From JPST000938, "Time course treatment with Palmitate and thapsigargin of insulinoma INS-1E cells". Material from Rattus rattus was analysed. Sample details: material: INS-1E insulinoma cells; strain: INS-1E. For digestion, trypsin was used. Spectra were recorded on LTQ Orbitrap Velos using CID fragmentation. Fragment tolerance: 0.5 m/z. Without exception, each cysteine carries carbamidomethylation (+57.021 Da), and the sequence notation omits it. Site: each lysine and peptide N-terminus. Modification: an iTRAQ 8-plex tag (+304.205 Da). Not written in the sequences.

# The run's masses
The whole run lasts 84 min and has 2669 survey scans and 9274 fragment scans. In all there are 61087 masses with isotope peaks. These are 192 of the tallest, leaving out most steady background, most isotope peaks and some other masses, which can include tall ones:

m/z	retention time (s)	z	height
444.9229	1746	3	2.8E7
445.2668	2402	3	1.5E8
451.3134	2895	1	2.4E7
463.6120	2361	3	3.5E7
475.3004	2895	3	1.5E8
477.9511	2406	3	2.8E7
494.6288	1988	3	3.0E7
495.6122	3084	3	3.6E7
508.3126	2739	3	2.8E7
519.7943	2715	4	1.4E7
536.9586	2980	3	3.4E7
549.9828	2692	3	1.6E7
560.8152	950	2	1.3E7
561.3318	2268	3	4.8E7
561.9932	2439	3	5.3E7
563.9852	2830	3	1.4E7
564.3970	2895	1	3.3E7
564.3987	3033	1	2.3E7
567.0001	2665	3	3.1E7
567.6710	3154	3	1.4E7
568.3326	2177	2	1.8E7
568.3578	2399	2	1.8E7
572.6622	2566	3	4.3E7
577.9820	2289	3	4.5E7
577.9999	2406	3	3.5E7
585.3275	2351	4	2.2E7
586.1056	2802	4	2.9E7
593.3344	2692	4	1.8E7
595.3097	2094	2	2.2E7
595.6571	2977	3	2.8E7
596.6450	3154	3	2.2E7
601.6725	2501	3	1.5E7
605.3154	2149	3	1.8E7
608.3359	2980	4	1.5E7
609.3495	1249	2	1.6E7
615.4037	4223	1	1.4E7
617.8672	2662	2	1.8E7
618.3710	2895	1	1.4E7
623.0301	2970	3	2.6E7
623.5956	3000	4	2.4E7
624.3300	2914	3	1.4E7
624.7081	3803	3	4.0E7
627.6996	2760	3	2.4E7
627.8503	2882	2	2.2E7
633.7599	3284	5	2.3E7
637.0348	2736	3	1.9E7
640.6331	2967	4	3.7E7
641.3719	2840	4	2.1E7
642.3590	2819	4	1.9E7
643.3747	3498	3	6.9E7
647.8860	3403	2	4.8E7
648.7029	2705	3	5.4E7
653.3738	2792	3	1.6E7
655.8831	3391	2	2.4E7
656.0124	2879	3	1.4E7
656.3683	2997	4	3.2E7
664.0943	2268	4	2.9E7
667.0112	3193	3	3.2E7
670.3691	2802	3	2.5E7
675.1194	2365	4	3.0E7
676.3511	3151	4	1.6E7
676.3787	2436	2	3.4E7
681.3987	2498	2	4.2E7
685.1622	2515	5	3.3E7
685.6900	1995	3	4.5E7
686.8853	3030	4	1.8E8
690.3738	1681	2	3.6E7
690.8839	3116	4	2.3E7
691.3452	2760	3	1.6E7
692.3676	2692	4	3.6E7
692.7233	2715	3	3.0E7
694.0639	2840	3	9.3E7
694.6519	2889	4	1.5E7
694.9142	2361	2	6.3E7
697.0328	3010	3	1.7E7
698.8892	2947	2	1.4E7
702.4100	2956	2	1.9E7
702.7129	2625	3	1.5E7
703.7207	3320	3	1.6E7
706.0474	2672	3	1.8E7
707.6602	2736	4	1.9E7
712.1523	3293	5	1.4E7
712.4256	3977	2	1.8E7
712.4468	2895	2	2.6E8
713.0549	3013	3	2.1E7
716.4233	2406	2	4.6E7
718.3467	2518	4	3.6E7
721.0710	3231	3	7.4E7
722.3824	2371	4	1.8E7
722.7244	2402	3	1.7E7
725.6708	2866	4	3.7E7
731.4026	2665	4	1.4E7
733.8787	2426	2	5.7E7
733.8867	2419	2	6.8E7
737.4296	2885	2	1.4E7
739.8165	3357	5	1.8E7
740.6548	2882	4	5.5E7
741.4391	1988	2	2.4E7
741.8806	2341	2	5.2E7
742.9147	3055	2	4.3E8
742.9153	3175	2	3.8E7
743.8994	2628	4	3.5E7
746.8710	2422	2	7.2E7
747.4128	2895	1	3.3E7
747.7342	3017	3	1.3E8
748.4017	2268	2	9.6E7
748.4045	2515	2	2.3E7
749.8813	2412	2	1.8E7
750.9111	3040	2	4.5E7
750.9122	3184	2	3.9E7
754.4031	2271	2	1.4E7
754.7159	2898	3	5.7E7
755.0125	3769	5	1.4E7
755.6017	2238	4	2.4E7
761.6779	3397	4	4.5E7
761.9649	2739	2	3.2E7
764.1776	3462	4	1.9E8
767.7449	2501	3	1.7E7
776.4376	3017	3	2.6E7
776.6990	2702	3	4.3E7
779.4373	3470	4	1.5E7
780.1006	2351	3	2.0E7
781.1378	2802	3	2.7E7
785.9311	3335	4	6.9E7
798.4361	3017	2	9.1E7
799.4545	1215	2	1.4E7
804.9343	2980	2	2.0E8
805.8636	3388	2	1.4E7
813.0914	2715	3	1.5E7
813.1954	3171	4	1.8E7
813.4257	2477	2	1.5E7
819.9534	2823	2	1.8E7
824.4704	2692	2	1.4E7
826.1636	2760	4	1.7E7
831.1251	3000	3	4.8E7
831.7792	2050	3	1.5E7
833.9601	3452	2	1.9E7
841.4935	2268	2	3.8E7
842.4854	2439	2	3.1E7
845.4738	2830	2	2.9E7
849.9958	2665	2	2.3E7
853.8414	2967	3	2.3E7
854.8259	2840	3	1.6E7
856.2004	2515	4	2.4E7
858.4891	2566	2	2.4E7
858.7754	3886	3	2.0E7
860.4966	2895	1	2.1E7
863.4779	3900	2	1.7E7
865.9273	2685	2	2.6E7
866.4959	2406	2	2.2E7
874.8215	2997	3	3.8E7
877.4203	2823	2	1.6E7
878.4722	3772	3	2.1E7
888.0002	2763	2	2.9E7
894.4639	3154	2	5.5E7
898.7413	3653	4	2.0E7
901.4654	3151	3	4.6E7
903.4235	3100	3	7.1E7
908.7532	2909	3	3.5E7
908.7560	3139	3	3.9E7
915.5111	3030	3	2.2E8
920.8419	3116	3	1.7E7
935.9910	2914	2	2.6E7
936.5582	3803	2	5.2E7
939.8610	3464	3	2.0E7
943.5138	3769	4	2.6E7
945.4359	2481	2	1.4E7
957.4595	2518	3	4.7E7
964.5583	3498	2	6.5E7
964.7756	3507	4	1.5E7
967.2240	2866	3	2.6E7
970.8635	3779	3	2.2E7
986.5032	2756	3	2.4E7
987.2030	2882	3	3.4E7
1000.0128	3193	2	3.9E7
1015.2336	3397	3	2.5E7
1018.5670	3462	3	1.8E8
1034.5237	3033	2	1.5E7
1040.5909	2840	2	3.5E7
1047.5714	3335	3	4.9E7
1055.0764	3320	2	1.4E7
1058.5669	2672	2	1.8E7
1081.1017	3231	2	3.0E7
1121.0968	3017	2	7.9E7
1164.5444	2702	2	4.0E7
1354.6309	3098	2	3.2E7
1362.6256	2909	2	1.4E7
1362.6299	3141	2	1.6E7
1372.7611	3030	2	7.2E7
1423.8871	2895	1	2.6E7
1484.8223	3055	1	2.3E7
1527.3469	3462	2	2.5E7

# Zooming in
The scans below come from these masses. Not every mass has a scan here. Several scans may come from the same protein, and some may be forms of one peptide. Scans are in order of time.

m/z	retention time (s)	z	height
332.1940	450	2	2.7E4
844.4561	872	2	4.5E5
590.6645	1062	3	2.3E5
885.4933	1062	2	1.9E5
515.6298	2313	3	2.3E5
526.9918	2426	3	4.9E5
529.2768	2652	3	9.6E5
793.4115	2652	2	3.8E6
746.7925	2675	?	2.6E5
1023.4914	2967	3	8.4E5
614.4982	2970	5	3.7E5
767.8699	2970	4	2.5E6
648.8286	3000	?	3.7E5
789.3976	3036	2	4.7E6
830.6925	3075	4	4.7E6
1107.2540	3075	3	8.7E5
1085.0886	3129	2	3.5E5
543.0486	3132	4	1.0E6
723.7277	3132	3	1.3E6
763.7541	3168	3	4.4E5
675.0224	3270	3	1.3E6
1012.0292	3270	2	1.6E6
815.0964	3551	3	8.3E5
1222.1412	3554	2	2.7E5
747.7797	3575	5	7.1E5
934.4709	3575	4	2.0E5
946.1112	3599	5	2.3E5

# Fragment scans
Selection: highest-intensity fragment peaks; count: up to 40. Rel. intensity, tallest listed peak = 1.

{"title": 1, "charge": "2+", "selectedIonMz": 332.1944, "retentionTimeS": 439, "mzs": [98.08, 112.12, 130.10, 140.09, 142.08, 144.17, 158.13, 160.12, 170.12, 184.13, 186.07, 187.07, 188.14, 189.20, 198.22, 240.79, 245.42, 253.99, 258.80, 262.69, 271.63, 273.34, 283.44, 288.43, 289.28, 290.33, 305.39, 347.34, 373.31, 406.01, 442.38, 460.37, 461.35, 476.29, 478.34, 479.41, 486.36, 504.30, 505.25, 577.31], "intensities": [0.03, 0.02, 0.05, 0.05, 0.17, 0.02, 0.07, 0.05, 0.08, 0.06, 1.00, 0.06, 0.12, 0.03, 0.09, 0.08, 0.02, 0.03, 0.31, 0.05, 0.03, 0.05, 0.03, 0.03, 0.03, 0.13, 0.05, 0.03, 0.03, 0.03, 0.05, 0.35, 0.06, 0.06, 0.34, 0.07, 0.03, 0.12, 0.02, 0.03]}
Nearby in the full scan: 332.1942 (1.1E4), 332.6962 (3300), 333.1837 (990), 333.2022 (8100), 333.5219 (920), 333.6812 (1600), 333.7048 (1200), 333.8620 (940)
Proposed sequence: no confident match

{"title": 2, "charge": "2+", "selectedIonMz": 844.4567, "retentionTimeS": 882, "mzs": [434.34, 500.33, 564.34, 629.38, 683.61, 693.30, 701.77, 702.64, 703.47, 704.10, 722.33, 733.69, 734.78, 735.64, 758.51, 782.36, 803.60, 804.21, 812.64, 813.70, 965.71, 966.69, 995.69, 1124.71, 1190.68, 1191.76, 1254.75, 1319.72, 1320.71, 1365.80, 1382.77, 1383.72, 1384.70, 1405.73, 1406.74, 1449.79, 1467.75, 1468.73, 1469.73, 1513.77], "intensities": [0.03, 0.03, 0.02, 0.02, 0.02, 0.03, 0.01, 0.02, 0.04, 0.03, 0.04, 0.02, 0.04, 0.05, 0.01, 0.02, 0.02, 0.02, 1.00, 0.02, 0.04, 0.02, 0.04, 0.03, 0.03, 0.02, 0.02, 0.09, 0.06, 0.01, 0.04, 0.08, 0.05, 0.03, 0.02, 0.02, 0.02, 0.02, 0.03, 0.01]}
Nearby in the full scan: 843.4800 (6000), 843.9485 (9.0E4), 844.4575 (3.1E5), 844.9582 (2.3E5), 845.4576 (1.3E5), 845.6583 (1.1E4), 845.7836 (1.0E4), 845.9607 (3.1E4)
Proposed sequence: EKEELM(+15.99)ER
ID confidence: probable, 90%
Ions assigned:
mz,ion
995.69,b3
1124.71,b4
693.30,y5
434.34,b1
1254.75,y7
564.34,y4
1513.77,b7

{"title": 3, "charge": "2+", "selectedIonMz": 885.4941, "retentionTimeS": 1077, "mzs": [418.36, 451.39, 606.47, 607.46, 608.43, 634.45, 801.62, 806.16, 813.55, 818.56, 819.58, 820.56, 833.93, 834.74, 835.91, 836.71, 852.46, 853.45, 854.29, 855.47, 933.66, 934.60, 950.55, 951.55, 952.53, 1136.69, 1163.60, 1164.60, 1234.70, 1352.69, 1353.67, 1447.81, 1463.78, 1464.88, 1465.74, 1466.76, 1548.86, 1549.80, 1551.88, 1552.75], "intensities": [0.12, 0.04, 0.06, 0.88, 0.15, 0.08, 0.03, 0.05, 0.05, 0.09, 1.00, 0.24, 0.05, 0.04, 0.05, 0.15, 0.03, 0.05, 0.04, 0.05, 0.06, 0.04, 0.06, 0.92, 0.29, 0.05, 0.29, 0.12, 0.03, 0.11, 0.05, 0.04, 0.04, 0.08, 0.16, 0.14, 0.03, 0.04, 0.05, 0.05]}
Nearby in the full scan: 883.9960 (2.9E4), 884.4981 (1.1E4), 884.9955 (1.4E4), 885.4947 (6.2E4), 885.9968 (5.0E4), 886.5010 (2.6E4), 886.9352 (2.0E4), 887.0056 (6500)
Proposed sequence: LSETTDPDKR
ID confidence: confident, 99%
Ions assigned:
mz,ion
819.58,y4
951.55,b6
607.46,y2
1163.60,b8
952.53,b6 isotope
820.56,y4 isotope
836.71,b5
608.43,y2 isotope
418.36,b1
1164.60,b8 isotope
1352.69,y9
818.56,b5-H2O
634.45,b3
933.66,b6-H2O
606.47,a3
1136.69,y7
1353.67,y9 isotope
801.62,y4-H2O

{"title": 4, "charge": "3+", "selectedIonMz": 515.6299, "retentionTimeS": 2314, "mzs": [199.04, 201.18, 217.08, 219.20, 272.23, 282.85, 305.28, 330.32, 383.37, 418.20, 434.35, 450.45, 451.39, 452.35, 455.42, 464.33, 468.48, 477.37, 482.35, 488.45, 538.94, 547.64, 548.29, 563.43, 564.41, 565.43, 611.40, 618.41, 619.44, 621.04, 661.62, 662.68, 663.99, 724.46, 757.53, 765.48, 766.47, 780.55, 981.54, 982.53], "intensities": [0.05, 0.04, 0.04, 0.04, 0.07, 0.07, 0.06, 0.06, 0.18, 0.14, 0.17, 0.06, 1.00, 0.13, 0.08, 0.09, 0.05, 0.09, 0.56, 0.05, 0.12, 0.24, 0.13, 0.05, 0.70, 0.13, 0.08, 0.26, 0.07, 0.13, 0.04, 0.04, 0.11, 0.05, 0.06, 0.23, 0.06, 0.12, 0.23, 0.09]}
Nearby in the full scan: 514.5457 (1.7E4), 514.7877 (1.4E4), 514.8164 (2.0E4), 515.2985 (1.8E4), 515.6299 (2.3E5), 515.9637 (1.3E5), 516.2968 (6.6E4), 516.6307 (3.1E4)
Proposed sequence: IAEM(+15.99)TDIK
ID confidence: likely, 70%
Ions assigned:
mz,ion
451.39,y1
564.41,y2
482.35,b6-H2O++
618.41,b3
547.64,b7++
981.54,b6
765.48,b4
383.37,b4++
418.20,b1
565.43,y2 isotope
452.35,y1 isotope
780.55,y4
538.94,b7-H2O++
982.53,b6 isotope
464.33,y5++
455.42,y5-H2O++
619.44,b3 isotope
282.85,y2++
766.47,b4 isotope

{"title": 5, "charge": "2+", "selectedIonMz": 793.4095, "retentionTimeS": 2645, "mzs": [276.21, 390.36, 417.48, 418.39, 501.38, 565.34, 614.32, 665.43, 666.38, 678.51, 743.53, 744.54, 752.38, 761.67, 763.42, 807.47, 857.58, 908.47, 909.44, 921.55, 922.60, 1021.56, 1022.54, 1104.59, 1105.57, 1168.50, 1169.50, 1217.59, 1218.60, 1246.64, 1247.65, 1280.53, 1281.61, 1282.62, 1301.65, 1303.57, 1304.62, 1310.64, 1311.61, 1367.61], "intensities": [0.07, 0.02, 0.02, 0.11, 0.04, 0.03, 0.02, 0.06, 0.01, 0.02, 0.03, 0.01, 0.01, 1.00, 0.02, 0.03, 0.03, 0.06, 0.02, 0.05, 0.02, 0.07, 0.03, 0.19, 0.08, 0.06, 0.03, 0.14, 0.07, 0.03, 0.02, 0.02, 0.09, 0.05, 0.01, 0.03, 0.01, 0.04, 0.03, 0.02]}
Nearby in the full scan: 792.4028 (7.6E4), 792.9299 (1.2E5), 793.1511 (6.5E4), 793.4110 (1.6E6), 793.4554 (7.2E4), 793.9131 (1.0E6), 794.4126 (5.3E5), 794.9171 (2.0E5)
Proposed sequence: LM(+15.99)IENPYETR
ID confidence: confident, 99%
Ions assigned:
mz,ion
418.39,b1
1021.56,y8
276.21,y2
665.43,y5
908.47,y7
1168.50,y9
921.55,b5
1310.64,b8
807.47,b4
1022.54,y8 isotope
565.34,b2
1169.50,y9 isotope
1311.61,b8 isotope
909.44,y7 isotope
390.36,a1
922.60,b5 isotope
666.38,y5 isotope

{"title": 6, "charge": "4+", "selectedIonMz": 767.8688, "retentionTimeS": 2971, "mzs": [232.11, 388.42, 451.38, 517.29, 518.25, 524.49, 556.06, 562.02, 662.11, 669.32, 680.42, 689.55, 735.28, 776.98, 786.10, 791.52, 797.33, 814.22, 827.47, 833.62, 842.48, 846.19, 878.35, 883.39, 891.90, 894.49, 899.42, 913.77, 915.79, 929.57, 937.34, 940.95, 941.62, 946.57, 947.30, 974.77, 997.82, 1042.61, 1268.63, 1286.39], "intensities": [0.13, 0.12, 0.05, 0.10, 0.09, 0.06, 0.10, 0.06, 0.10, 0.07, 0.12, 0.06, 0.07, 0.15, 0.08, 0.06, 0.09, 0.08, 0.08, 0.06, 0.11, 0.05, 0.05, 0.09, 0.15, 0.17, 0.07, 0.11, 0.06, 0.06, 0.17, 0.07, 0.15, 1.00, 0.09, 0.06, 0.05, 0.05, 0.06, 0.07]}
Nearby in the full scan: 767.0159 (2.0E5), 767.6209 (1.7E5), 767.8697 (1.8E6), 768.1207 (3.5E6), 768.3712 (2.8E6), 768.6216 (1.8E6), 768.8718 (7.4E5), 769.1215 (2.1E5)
Proposed sequence: HAHLTDTEIM(+15.99)TLVDETNM(+15.99)YEGVGR
ID confidence: confident, 99%
Ions assigned:
mz,ion
946.57,b22+++
894.49,b20+++
891.90,b13++
776.98,b11-H2O++
941.62,y8
232.11,y2
680.42,y6
388.42,y4
842.48,b12++
913.77,b21+++
517.29,y5
662.11,b9++
797.33,b18+++
827.47,y7
786.10,b11++
1286.39,y11
1268.63,y11-H2O
833.62,b12-H2O++
1042.61,y9

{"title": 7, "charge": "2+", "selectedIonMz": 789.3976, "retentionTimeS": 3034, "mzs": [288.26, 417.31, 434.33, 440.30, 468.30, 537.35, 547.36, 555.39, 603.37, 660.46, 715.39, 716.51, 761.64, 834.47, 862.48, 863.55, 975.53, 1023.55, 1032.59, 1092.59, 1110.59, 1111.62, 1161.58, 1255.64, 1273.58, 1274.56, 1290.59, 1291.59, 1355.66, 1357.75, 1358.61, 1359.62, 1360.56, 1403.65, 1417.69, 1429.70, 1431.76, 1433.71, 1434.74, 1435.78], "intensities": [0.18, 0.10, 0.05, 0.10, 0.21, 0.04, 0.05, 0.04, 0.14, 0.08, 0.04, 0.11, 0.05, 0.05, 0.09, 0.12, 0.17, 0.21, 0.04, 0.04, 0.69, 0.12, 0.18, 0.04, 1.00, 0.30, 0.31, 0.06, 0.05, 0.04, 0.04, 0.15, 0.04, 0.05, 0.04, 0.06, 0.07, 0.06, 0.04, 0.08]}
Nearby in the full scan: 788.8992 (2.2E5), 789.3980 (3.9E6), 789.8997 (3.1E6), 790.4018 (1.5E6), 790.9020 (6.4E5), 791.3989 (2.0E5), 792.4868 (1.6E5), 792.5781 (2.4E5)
Proposed sequence: YSCFLGEELR
ID confidence: confident, 99%
Ions assigned:
mz,ion
1273.58,b8-NH3
1110.59,y9
1290.59,b8
1274.56,b8-NH3 isotope
1023.55,y8
468.30,b1
1161.58,b7
288.26,y2
975.53,b5
603.37,y5
1111.62,y9 isotope
863.55,y7
716.51,y6
440.30,a1
417.31,y3
862.48,b4
1291.59,b8 isotope
834.47,a4
1403.65,b9
715.39,b3
1032.59,b6
537.35,b2-H2O
1092.59,y9-H2O
555.39,b2

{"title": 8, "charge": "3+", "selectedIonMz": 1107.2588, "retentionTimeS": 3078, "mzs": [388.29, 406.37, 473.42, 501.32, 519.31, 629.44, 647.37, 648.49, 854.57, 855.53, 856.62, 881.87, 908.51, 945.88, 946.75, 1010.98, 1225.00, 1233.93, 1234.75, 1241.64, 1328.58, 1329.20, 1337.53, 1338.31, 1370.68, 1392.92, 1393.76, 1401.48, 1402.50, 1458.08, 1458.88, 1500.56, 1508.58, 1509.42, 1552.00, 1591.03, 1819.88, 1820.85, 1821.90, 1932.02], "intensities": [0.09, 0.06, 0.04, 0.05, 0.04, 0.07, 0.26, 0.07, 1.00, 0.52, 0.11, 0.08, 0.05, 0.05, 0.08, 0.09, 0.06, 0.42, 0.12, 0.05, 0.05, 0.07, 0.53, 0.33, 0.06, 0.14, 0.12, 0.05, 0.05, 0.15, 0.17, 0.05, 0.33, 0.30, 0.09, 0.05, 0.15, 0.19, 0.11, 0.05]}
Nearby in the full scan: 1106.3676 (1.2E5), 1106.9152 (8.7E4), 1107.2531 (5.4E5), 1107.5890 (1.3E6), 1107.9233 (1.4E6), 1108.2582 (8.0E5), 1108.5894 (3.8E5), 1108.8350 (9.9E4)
Proposed sequence: TLQPNSLLEEEHVREVATDGLLQGNPR
ID confidence: probable, 90%
Ions assigned:
mz,ion
854.57,y8
1337.53,y24++
855.53,y8 isotope
1233.93,b19++
647.37,b3
1458.88,b24-H2O++
1458.08,y26++
1010.98,y18++ or b25-H2O+++
881.87,y16++
629.44,b3-H2O
648.49,b3 isotope
406.37,b1
1401.48,y25++
945.88,y17++
501.32,b2-H2O
473.42,b6++
519.31,b2

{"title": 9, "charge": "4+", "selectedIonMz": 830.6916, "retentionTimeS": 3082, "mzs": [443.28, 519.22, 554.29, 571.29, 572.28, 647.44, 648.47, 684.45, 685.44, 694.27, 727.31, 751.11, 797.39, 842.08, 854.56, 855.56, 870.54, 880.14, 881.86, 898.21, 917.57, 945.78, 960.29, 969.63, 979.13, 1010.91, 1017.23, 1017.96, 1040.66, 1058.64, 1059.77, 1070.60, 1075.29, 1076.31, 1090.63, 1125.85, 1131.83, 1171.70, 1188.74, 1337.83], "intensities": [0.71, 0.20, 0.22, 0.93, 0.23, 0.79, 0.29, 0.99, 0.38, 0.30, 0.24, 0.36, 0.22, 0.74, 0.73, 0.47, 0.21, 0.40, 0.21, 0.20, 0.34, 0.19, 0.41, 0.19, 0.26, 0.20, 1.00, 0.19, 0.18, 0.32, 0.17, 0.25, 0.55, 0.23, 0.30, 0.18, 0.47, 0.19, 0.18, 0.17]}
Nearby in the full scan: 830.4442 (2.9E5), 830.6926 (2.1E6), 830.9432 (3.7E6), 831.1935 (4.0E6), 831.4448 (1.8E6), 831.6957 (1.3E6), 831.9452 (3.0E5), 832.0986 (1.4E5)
The same neutral mass as scan 8, in a different charge state and at about the same time. Recurring here: scan 8's b3, y8 and y16++.
Proposed sequence: TLQPNSLLEEEHVREVATDGLLQGNPR
ID confidence: confident, 99%
Ions assigned:
mz,ion
1017.23,b25+++
684.45,y6
571.29,y5
647.44,b3
842.08,b20+++
854.56,y8
443.28,y4
1075.29,y19++
1131.83,y20++
855.56,y8 isotope
751.11,b17+++
917.57,b22+++ or a6
1058.64,b7
694.27,b15+++
648.47,b3 isotope
979.13,b24+++
1070.60,y10
727.31,b16+++
572.28,y5 isotope
797.39,y7
554.29,y5-NH3
881.86,y16++
1010.91,y18++ or b25-H2O+++
898.21,b13++
1171.70,b8
969.63,y9
1040.66,b7-H2O or b15++
1125.85,b17++
1059.77,b7 isotope

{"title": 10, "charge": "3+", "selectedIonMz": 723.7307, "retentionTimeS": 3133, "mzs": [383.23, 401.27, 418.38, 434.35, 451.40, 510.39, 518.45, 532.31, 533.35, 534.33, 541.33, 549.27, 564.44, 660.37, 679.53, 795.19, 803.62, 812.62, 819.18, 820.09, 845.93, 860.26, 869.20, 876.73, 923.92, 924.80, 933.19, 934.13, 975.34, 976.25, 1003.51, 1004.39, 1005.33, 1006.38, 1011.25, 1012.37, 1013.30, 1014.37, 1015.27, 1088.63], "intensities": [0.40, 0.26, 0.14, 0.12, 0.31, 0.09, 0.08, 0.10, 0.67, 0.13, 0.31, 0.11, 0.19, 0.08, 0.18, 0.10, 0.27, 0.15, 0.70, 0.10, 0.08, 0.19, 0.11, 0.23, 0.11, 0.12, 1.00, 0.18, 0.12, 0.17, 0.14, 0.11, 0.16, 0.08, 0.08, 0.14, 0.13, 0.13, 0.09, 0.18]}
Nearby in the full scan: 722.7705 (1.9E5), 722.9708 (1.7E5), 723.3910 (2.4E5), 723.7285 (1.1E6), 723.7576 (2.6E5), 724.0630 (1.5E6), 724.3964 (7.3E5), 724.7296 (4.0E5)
Proposed sequence: LDGYRGDFETFIK
ID confidence: confident, 99%
Ions assigned:
mz,ion
819.18,y11++
533.35,b2
541.33,b7++
451.40,y1
803.62,b11++
876.73,y12++
860.26,b12++
564.44,y2
679.53,b9++
1088.63,y6
812.62,y4
418.38,b1
534.33,b2 isotope
434.35,y1-NH3
532.31,b7-H2O++

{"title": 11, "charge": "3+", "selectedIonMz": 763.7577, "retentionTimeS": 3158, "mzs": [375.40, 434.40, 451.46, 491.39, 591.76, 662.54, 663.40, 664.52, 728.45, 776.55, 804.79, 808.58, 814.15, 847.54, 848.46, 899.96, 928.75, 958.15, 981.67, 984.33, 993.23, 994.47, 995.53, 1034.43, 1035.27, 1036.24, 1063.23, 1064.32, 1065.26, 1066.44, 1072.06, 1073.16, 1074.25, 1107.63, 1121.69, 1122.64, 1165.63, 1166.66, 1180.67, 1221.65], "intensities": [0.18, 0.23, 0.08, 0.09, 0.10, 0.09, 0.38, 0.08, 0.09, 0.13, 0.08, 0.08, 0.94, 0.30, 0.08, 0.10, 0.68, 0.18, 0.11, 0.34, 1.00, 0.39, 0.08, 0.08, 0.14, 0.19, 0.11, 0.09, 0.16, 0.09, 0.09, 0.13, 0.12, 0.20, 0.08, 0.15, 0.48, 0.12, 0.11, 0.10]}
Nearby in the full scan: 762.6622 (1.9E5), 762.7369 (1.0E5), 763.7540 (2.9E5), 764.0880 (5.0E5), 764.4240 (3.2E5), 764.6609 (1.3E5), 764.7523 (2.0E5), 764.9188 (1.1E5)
Proposed sequence: EGGDIAFIPSPQRLESIR
ID confidence: confident, 99%
Ions assigned:
mz,ion
814.15,y14++
928.75,y17++
663.40,b4
847.54,b6
434.40,b1
1107.63,b8
958.15,b15++
375.40,y3
776.55,b5
981.67,y8-NH3
591.76,y10++
899.96,y16++
491.39,b2
451.46,y7++
664.52,b4 isotope
848.46,b6 isotope

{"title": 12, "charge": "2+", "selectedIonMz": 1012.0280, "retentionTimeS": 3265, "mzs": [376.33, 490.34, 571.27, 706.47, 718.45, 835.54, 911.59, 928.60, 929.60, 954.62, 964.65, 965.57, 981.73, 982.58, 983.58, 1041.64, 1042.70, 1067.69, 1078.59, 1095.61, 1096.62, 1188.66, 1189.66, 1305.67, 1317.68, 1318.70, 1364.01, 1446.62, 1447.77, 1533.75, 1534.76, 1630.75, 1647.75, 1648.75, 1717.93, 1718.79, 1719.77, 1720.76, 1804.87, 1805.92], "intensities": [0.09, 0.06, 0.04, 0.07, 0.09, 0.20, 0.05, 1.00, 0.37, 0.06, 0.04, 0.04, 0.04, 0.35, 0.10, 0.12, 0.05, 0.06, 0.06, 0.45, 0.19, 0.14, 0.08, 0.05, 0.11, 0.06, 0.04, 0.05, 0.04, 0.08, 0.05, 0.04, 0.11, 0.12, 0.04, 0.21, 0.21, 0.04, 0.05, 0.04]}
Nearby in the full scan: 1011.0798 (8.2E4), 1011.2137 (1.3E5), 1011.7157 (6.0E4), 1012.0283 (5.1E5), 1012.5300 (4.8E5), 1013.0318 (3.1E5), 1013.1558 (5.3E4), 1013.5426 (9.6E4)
Proposed sequence: ANSEEFIPIFANNPR
ID confidence: confident, 99%
Ions assigned:
mz,ion
928.60,y8
1095.61,b7
929.60,y8 isotope
982.58,b6
835.54,b5
1096.62,b7 isotope
1188.66,y10
1041.64,y9
1648.75,y14 isotope
1317.68,y11
1647.75,y14
983.58,b6 isotope
376.33,b1
718.45,y6
1189.66,y10 isotope
1533.75,y13
706.47,b4
1318.70,y11 isotope
490.34,b2
1067.69,a7
954.62,a6
1078.59,b7-NH3
1446.62,y12
1305.67,b9
911.59,y8-NH3
1042.70,y9 isotope
1534.76,y13 isotope
1447.77,y12 isotope
965.57,b6-NH3
571.27,y5
964.65,b6-H2O
1630.75,y14-NH3

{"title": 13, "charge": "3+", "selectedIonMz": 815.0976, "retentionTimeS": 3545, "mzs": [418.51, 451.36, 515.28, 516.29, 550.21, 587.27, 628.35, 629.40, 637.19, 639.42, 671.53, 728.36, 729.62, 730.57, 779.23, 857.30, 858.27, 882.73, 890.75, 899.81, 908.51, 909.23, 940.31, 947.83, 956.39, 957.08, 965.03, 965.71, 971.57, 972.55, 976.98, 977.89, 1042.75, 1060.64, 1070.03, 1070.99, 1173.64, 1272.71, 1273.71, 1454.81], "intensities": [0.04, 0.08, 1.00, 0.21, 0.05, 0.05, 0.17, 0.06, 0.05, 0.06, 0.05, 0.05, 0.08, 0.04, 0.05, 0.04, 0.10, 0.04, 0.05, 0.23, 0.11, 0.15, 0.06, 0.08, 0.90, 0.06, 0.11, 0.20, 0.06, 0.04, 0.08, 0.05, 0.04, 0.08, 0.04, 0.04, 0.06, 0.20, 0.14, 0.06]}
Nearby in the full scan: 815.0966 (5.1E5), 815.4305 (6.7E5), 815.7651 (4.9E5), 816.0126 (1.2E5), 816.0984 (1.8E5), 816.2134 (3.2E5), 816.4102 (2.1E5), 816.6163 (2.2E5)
Proposed sequence: YAEFSSALVSINQTIPNER
ID confidence: confident, 99%
Ions assigned:
mz,ion
515.28,y4
956.39,b15-H2O++
899.81,b14-H2O++
516.29,y4 isotope
1272.71,b9
628.35,y5
1273.71,b9 isotope
908.51,b14++
965.03,b15++
858.27,b13++
729.62,y6
1060.64,b7
1173.64,b8
629.40,y5 isotope
671.53,b10-H2O++
730.57,y6 isotope

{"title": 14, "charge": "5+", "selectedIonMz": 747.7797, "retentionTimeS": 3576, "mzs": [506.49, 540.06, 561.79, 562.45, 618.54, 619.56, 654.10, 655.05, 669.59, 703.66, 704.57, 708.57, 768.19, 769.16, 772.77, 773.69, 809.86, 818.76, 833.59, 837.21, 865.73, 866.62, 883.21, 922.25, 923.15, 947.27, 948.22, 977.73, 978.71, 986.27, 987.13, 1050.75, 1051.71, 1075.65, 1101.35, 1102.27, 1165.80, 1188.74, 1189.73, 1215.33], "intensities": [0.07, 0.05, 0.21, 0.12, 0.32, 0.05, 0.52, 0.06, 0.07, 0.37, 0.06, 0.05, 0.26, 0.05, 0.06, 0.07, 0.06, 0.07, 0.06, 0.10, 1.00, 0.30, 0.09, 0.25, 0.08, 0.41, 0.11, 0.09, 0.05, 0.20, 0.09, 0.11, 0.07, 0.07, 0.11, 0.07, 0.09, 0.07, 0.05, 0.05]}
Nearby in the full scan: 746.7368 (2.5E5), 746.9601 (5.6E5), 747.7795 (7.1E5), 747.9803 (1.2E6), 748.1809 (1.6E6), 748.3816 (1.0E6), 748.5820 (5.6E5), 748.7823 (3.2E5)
Proposed sequence: RLEAGYQIAVETEQIGQEM(+15.99)LENLSHDRER
ID confidence: probable, 90%
Ions assigned:
mz,ion
865.73,y14++
654.10,b9++
947.27,b14++
703.66,b10++ or b3
618.54,b8++
768.19,b11++
922.25,y15++
561.79,b7++
986.27,y16++
1101.35,y18++
1050.75,y17++
837.21,y13++
883.21,b13++
1165.80,y19++
772.77,y12++
1215.33,y20++
708.57,y11++

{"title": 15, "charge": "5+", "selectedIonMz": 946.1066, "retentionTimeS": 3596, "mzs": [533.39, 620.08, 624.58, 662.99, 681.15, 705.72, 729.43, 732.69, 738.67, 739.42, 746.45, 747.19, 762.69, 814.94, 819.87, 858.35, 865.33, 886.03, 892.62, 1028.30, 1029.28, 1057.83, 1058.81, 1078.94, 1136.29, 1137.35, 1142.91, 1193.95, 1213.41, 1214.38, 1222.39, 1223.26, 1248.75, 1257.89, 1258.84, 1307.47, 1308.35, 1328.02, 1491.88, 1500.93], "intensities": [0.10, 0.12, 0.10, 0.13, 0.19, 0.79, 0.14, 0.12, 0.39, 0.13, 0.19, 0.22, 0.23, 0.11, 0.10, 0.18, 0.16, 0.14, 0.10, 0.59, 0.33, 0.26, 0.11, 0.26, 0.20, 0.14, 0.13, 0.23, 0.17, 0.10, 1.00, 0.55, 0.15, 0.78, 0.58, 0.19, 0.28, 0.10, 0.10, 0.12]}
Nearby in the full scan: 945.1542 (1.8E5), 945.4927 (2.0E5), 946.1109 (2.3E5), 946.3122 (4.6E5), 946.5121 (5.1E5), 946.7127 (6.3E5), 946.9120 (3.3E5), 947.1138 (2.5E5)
Proposed sequence: SLRVPAHISLLHVEQEVAGDDTPALQSVLESDTIREDLLR
ID confidence: probable, 90%
Ions assigned:
mz,ion
1222.39,y22++
1257.89,y23++
1028.30,y18++ or b26+++
1057.83,b16++
1136.29,y20++
746.45,b11++
1307.47,y24++
1248.75,b9-NH3 or y23-H2O++
1142.91,b18++
1491.88,b11
533.39,b7++

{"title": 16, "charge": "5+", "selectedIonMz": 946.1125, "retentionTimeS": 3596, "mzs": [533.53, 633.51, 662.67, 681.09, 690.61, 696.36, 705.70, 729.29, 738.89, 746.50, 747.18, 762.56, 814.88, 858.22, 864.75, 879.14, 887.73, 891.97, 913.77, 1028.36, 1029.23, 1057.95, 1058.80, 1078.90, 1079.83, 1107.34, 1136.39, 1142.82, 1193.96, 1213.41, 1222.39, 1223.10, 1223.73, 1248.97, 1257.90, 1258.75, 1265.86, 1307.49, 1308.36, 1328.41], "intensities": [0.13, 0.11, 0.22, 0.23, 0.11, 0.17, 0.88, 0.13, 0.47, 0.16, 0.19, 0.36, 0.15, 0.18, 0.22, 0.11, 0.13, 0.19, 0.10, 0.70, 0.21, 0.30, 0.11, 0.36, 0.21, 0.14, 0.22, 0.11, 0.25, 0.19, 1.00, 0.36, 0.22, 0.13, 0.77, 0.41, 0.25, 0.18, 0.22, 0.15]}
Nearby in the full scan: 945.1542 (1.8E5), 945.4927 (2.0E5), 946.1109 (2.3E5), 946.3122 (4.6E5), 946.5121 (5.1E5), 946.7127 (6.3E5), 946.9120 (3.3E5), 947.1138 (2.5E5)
The same precursor as scan 15 and at about the same time. Shared peaks include that scan's b7++, b11++, b16++, b18++, y20++, y22++, y23++ and y24++.
Proposed sequence: SLRVPAHISLLHVEQEVAGDDTPALQSVLESDTIREDLLR
ID confidence: probable, 90%
Ions assigned:
mz,ion
1222.39,y22++
1257.90,y23++
1028.36,y18++ or b26+++
1078.90,y19++
1057.95,b16++
1265.86,b9
1193.96,y21++ or b31-H2O+++
1136.39,y20++
864.75,b13++
1307.49,y24++
746.50,b11++
1107.34,b17++
533.53,b7++
887.73,y15++
633.51,b9++ or a3
1142.82,b18++

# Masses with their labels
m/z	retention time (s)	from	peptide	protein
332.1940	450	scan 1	unknown	-
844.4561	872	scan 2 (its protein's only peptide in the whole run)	EKEELM(+15.99)ER	Rdx (rests on one peptide)
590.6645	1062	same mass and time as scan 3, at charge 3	LSETTDPDKR	Cars1
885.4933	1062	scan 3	LSETTDPDKR	Cars1
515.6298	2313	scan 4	IAEM(+15.99)TDIK (uncertain)	-
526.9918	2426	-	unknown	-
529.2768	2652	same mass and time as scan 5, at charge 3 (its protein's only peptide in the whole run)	LM(+15.99)IENPYETR	Unc119b (rests on one peptide)
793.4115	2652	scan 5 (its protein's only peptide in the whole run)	LM(+15.99)IENPYETR	Unc119b (rests on one peptide)
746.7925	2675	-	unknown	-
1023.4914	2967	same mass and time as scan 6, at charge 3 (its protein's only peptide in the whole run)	HAHLTDTEIM(+15.99)TLVDETNM(+15.99)YEGVGR	Pfdn1 (rests on one peptide)
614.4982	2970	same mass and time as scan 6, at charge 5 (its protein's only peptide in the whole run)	HAHLTDTEIM(+15.99)TLVDETNM(+15.99)YEGVGR	Pfdn1 (rests on one peptide)
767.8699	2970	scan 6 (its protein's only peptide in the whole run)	HAHLTDTEIM(+15.99)TLVDETNM(+15.99)YEGVGR	Pfdn1 (rests on one peptide)
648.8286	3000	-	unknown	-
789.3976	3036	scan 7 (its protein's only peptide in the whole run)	YSCFLGEELR	Emb (rests on one peptide)
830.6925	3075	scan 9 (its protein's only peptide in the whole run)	TLQPNSLLEEEHVREVATDGLLQGNPR	Fkbp15 (rests on one peptide)
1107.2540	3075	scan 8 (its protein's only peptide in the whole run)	TLQPNSLLEEEHVREVATDGLLQGNPR	Fkbp15 (rests on one peptide)
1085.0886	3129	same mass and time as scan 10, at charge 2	LDGYRGDFETFIK	Abcf3
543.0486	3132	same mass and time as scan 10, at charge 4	LDGYRGDFETFIK	Abcf3
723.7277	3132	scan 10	LDGYRGDFETFIK	Abcf3
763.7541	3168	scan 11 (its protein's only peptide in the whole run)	EGGDIAFIPSPQRLESIR	Cacnb3 (rests on one peptide)
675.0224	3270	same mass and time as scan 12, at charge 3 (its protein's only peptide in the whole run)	ANSEEFIPIFANNPR	Vps11 (rests on one peptide)
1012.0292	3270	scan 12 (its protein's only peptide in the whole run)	ANSEEFIPIFANNPR	Vps11 (rests on one peptide)
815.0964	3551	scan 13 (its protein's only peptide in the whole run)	YAEFSSALVSINQTIPNER	Vps52 (rests on one peptide)
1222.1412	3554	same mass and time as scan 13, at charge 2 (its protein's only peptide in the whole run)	YAEFSSALVSINQTIPNER	Vps52 (rests on one peptide)
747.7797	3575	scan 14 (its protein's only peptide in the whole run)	RLEAGYQIAVETEQIGQEM(+15.99)LENLSHDRER	Vti1a (rests on one peptide)
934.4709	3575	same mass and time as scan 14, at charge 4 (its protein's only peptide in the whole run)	RLEAGYQIAVETEQIGQEM(+15.99)LENLSHDRER	Vti1a (rests on one peptide)
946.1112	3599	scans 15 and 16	SLRVPAHISLLHVEQEVAGDDTPALQSVLESDTIREDLLR	Abcf3

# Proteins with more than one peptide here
- Scans 10, 15 and 16: 2 peptides of ATP-binding cassette sub-family F member 3 (Abcf3, Q66H39, Rattus norvegicus). These scans cover residues 227-266 and 402-414 of its 709 residues.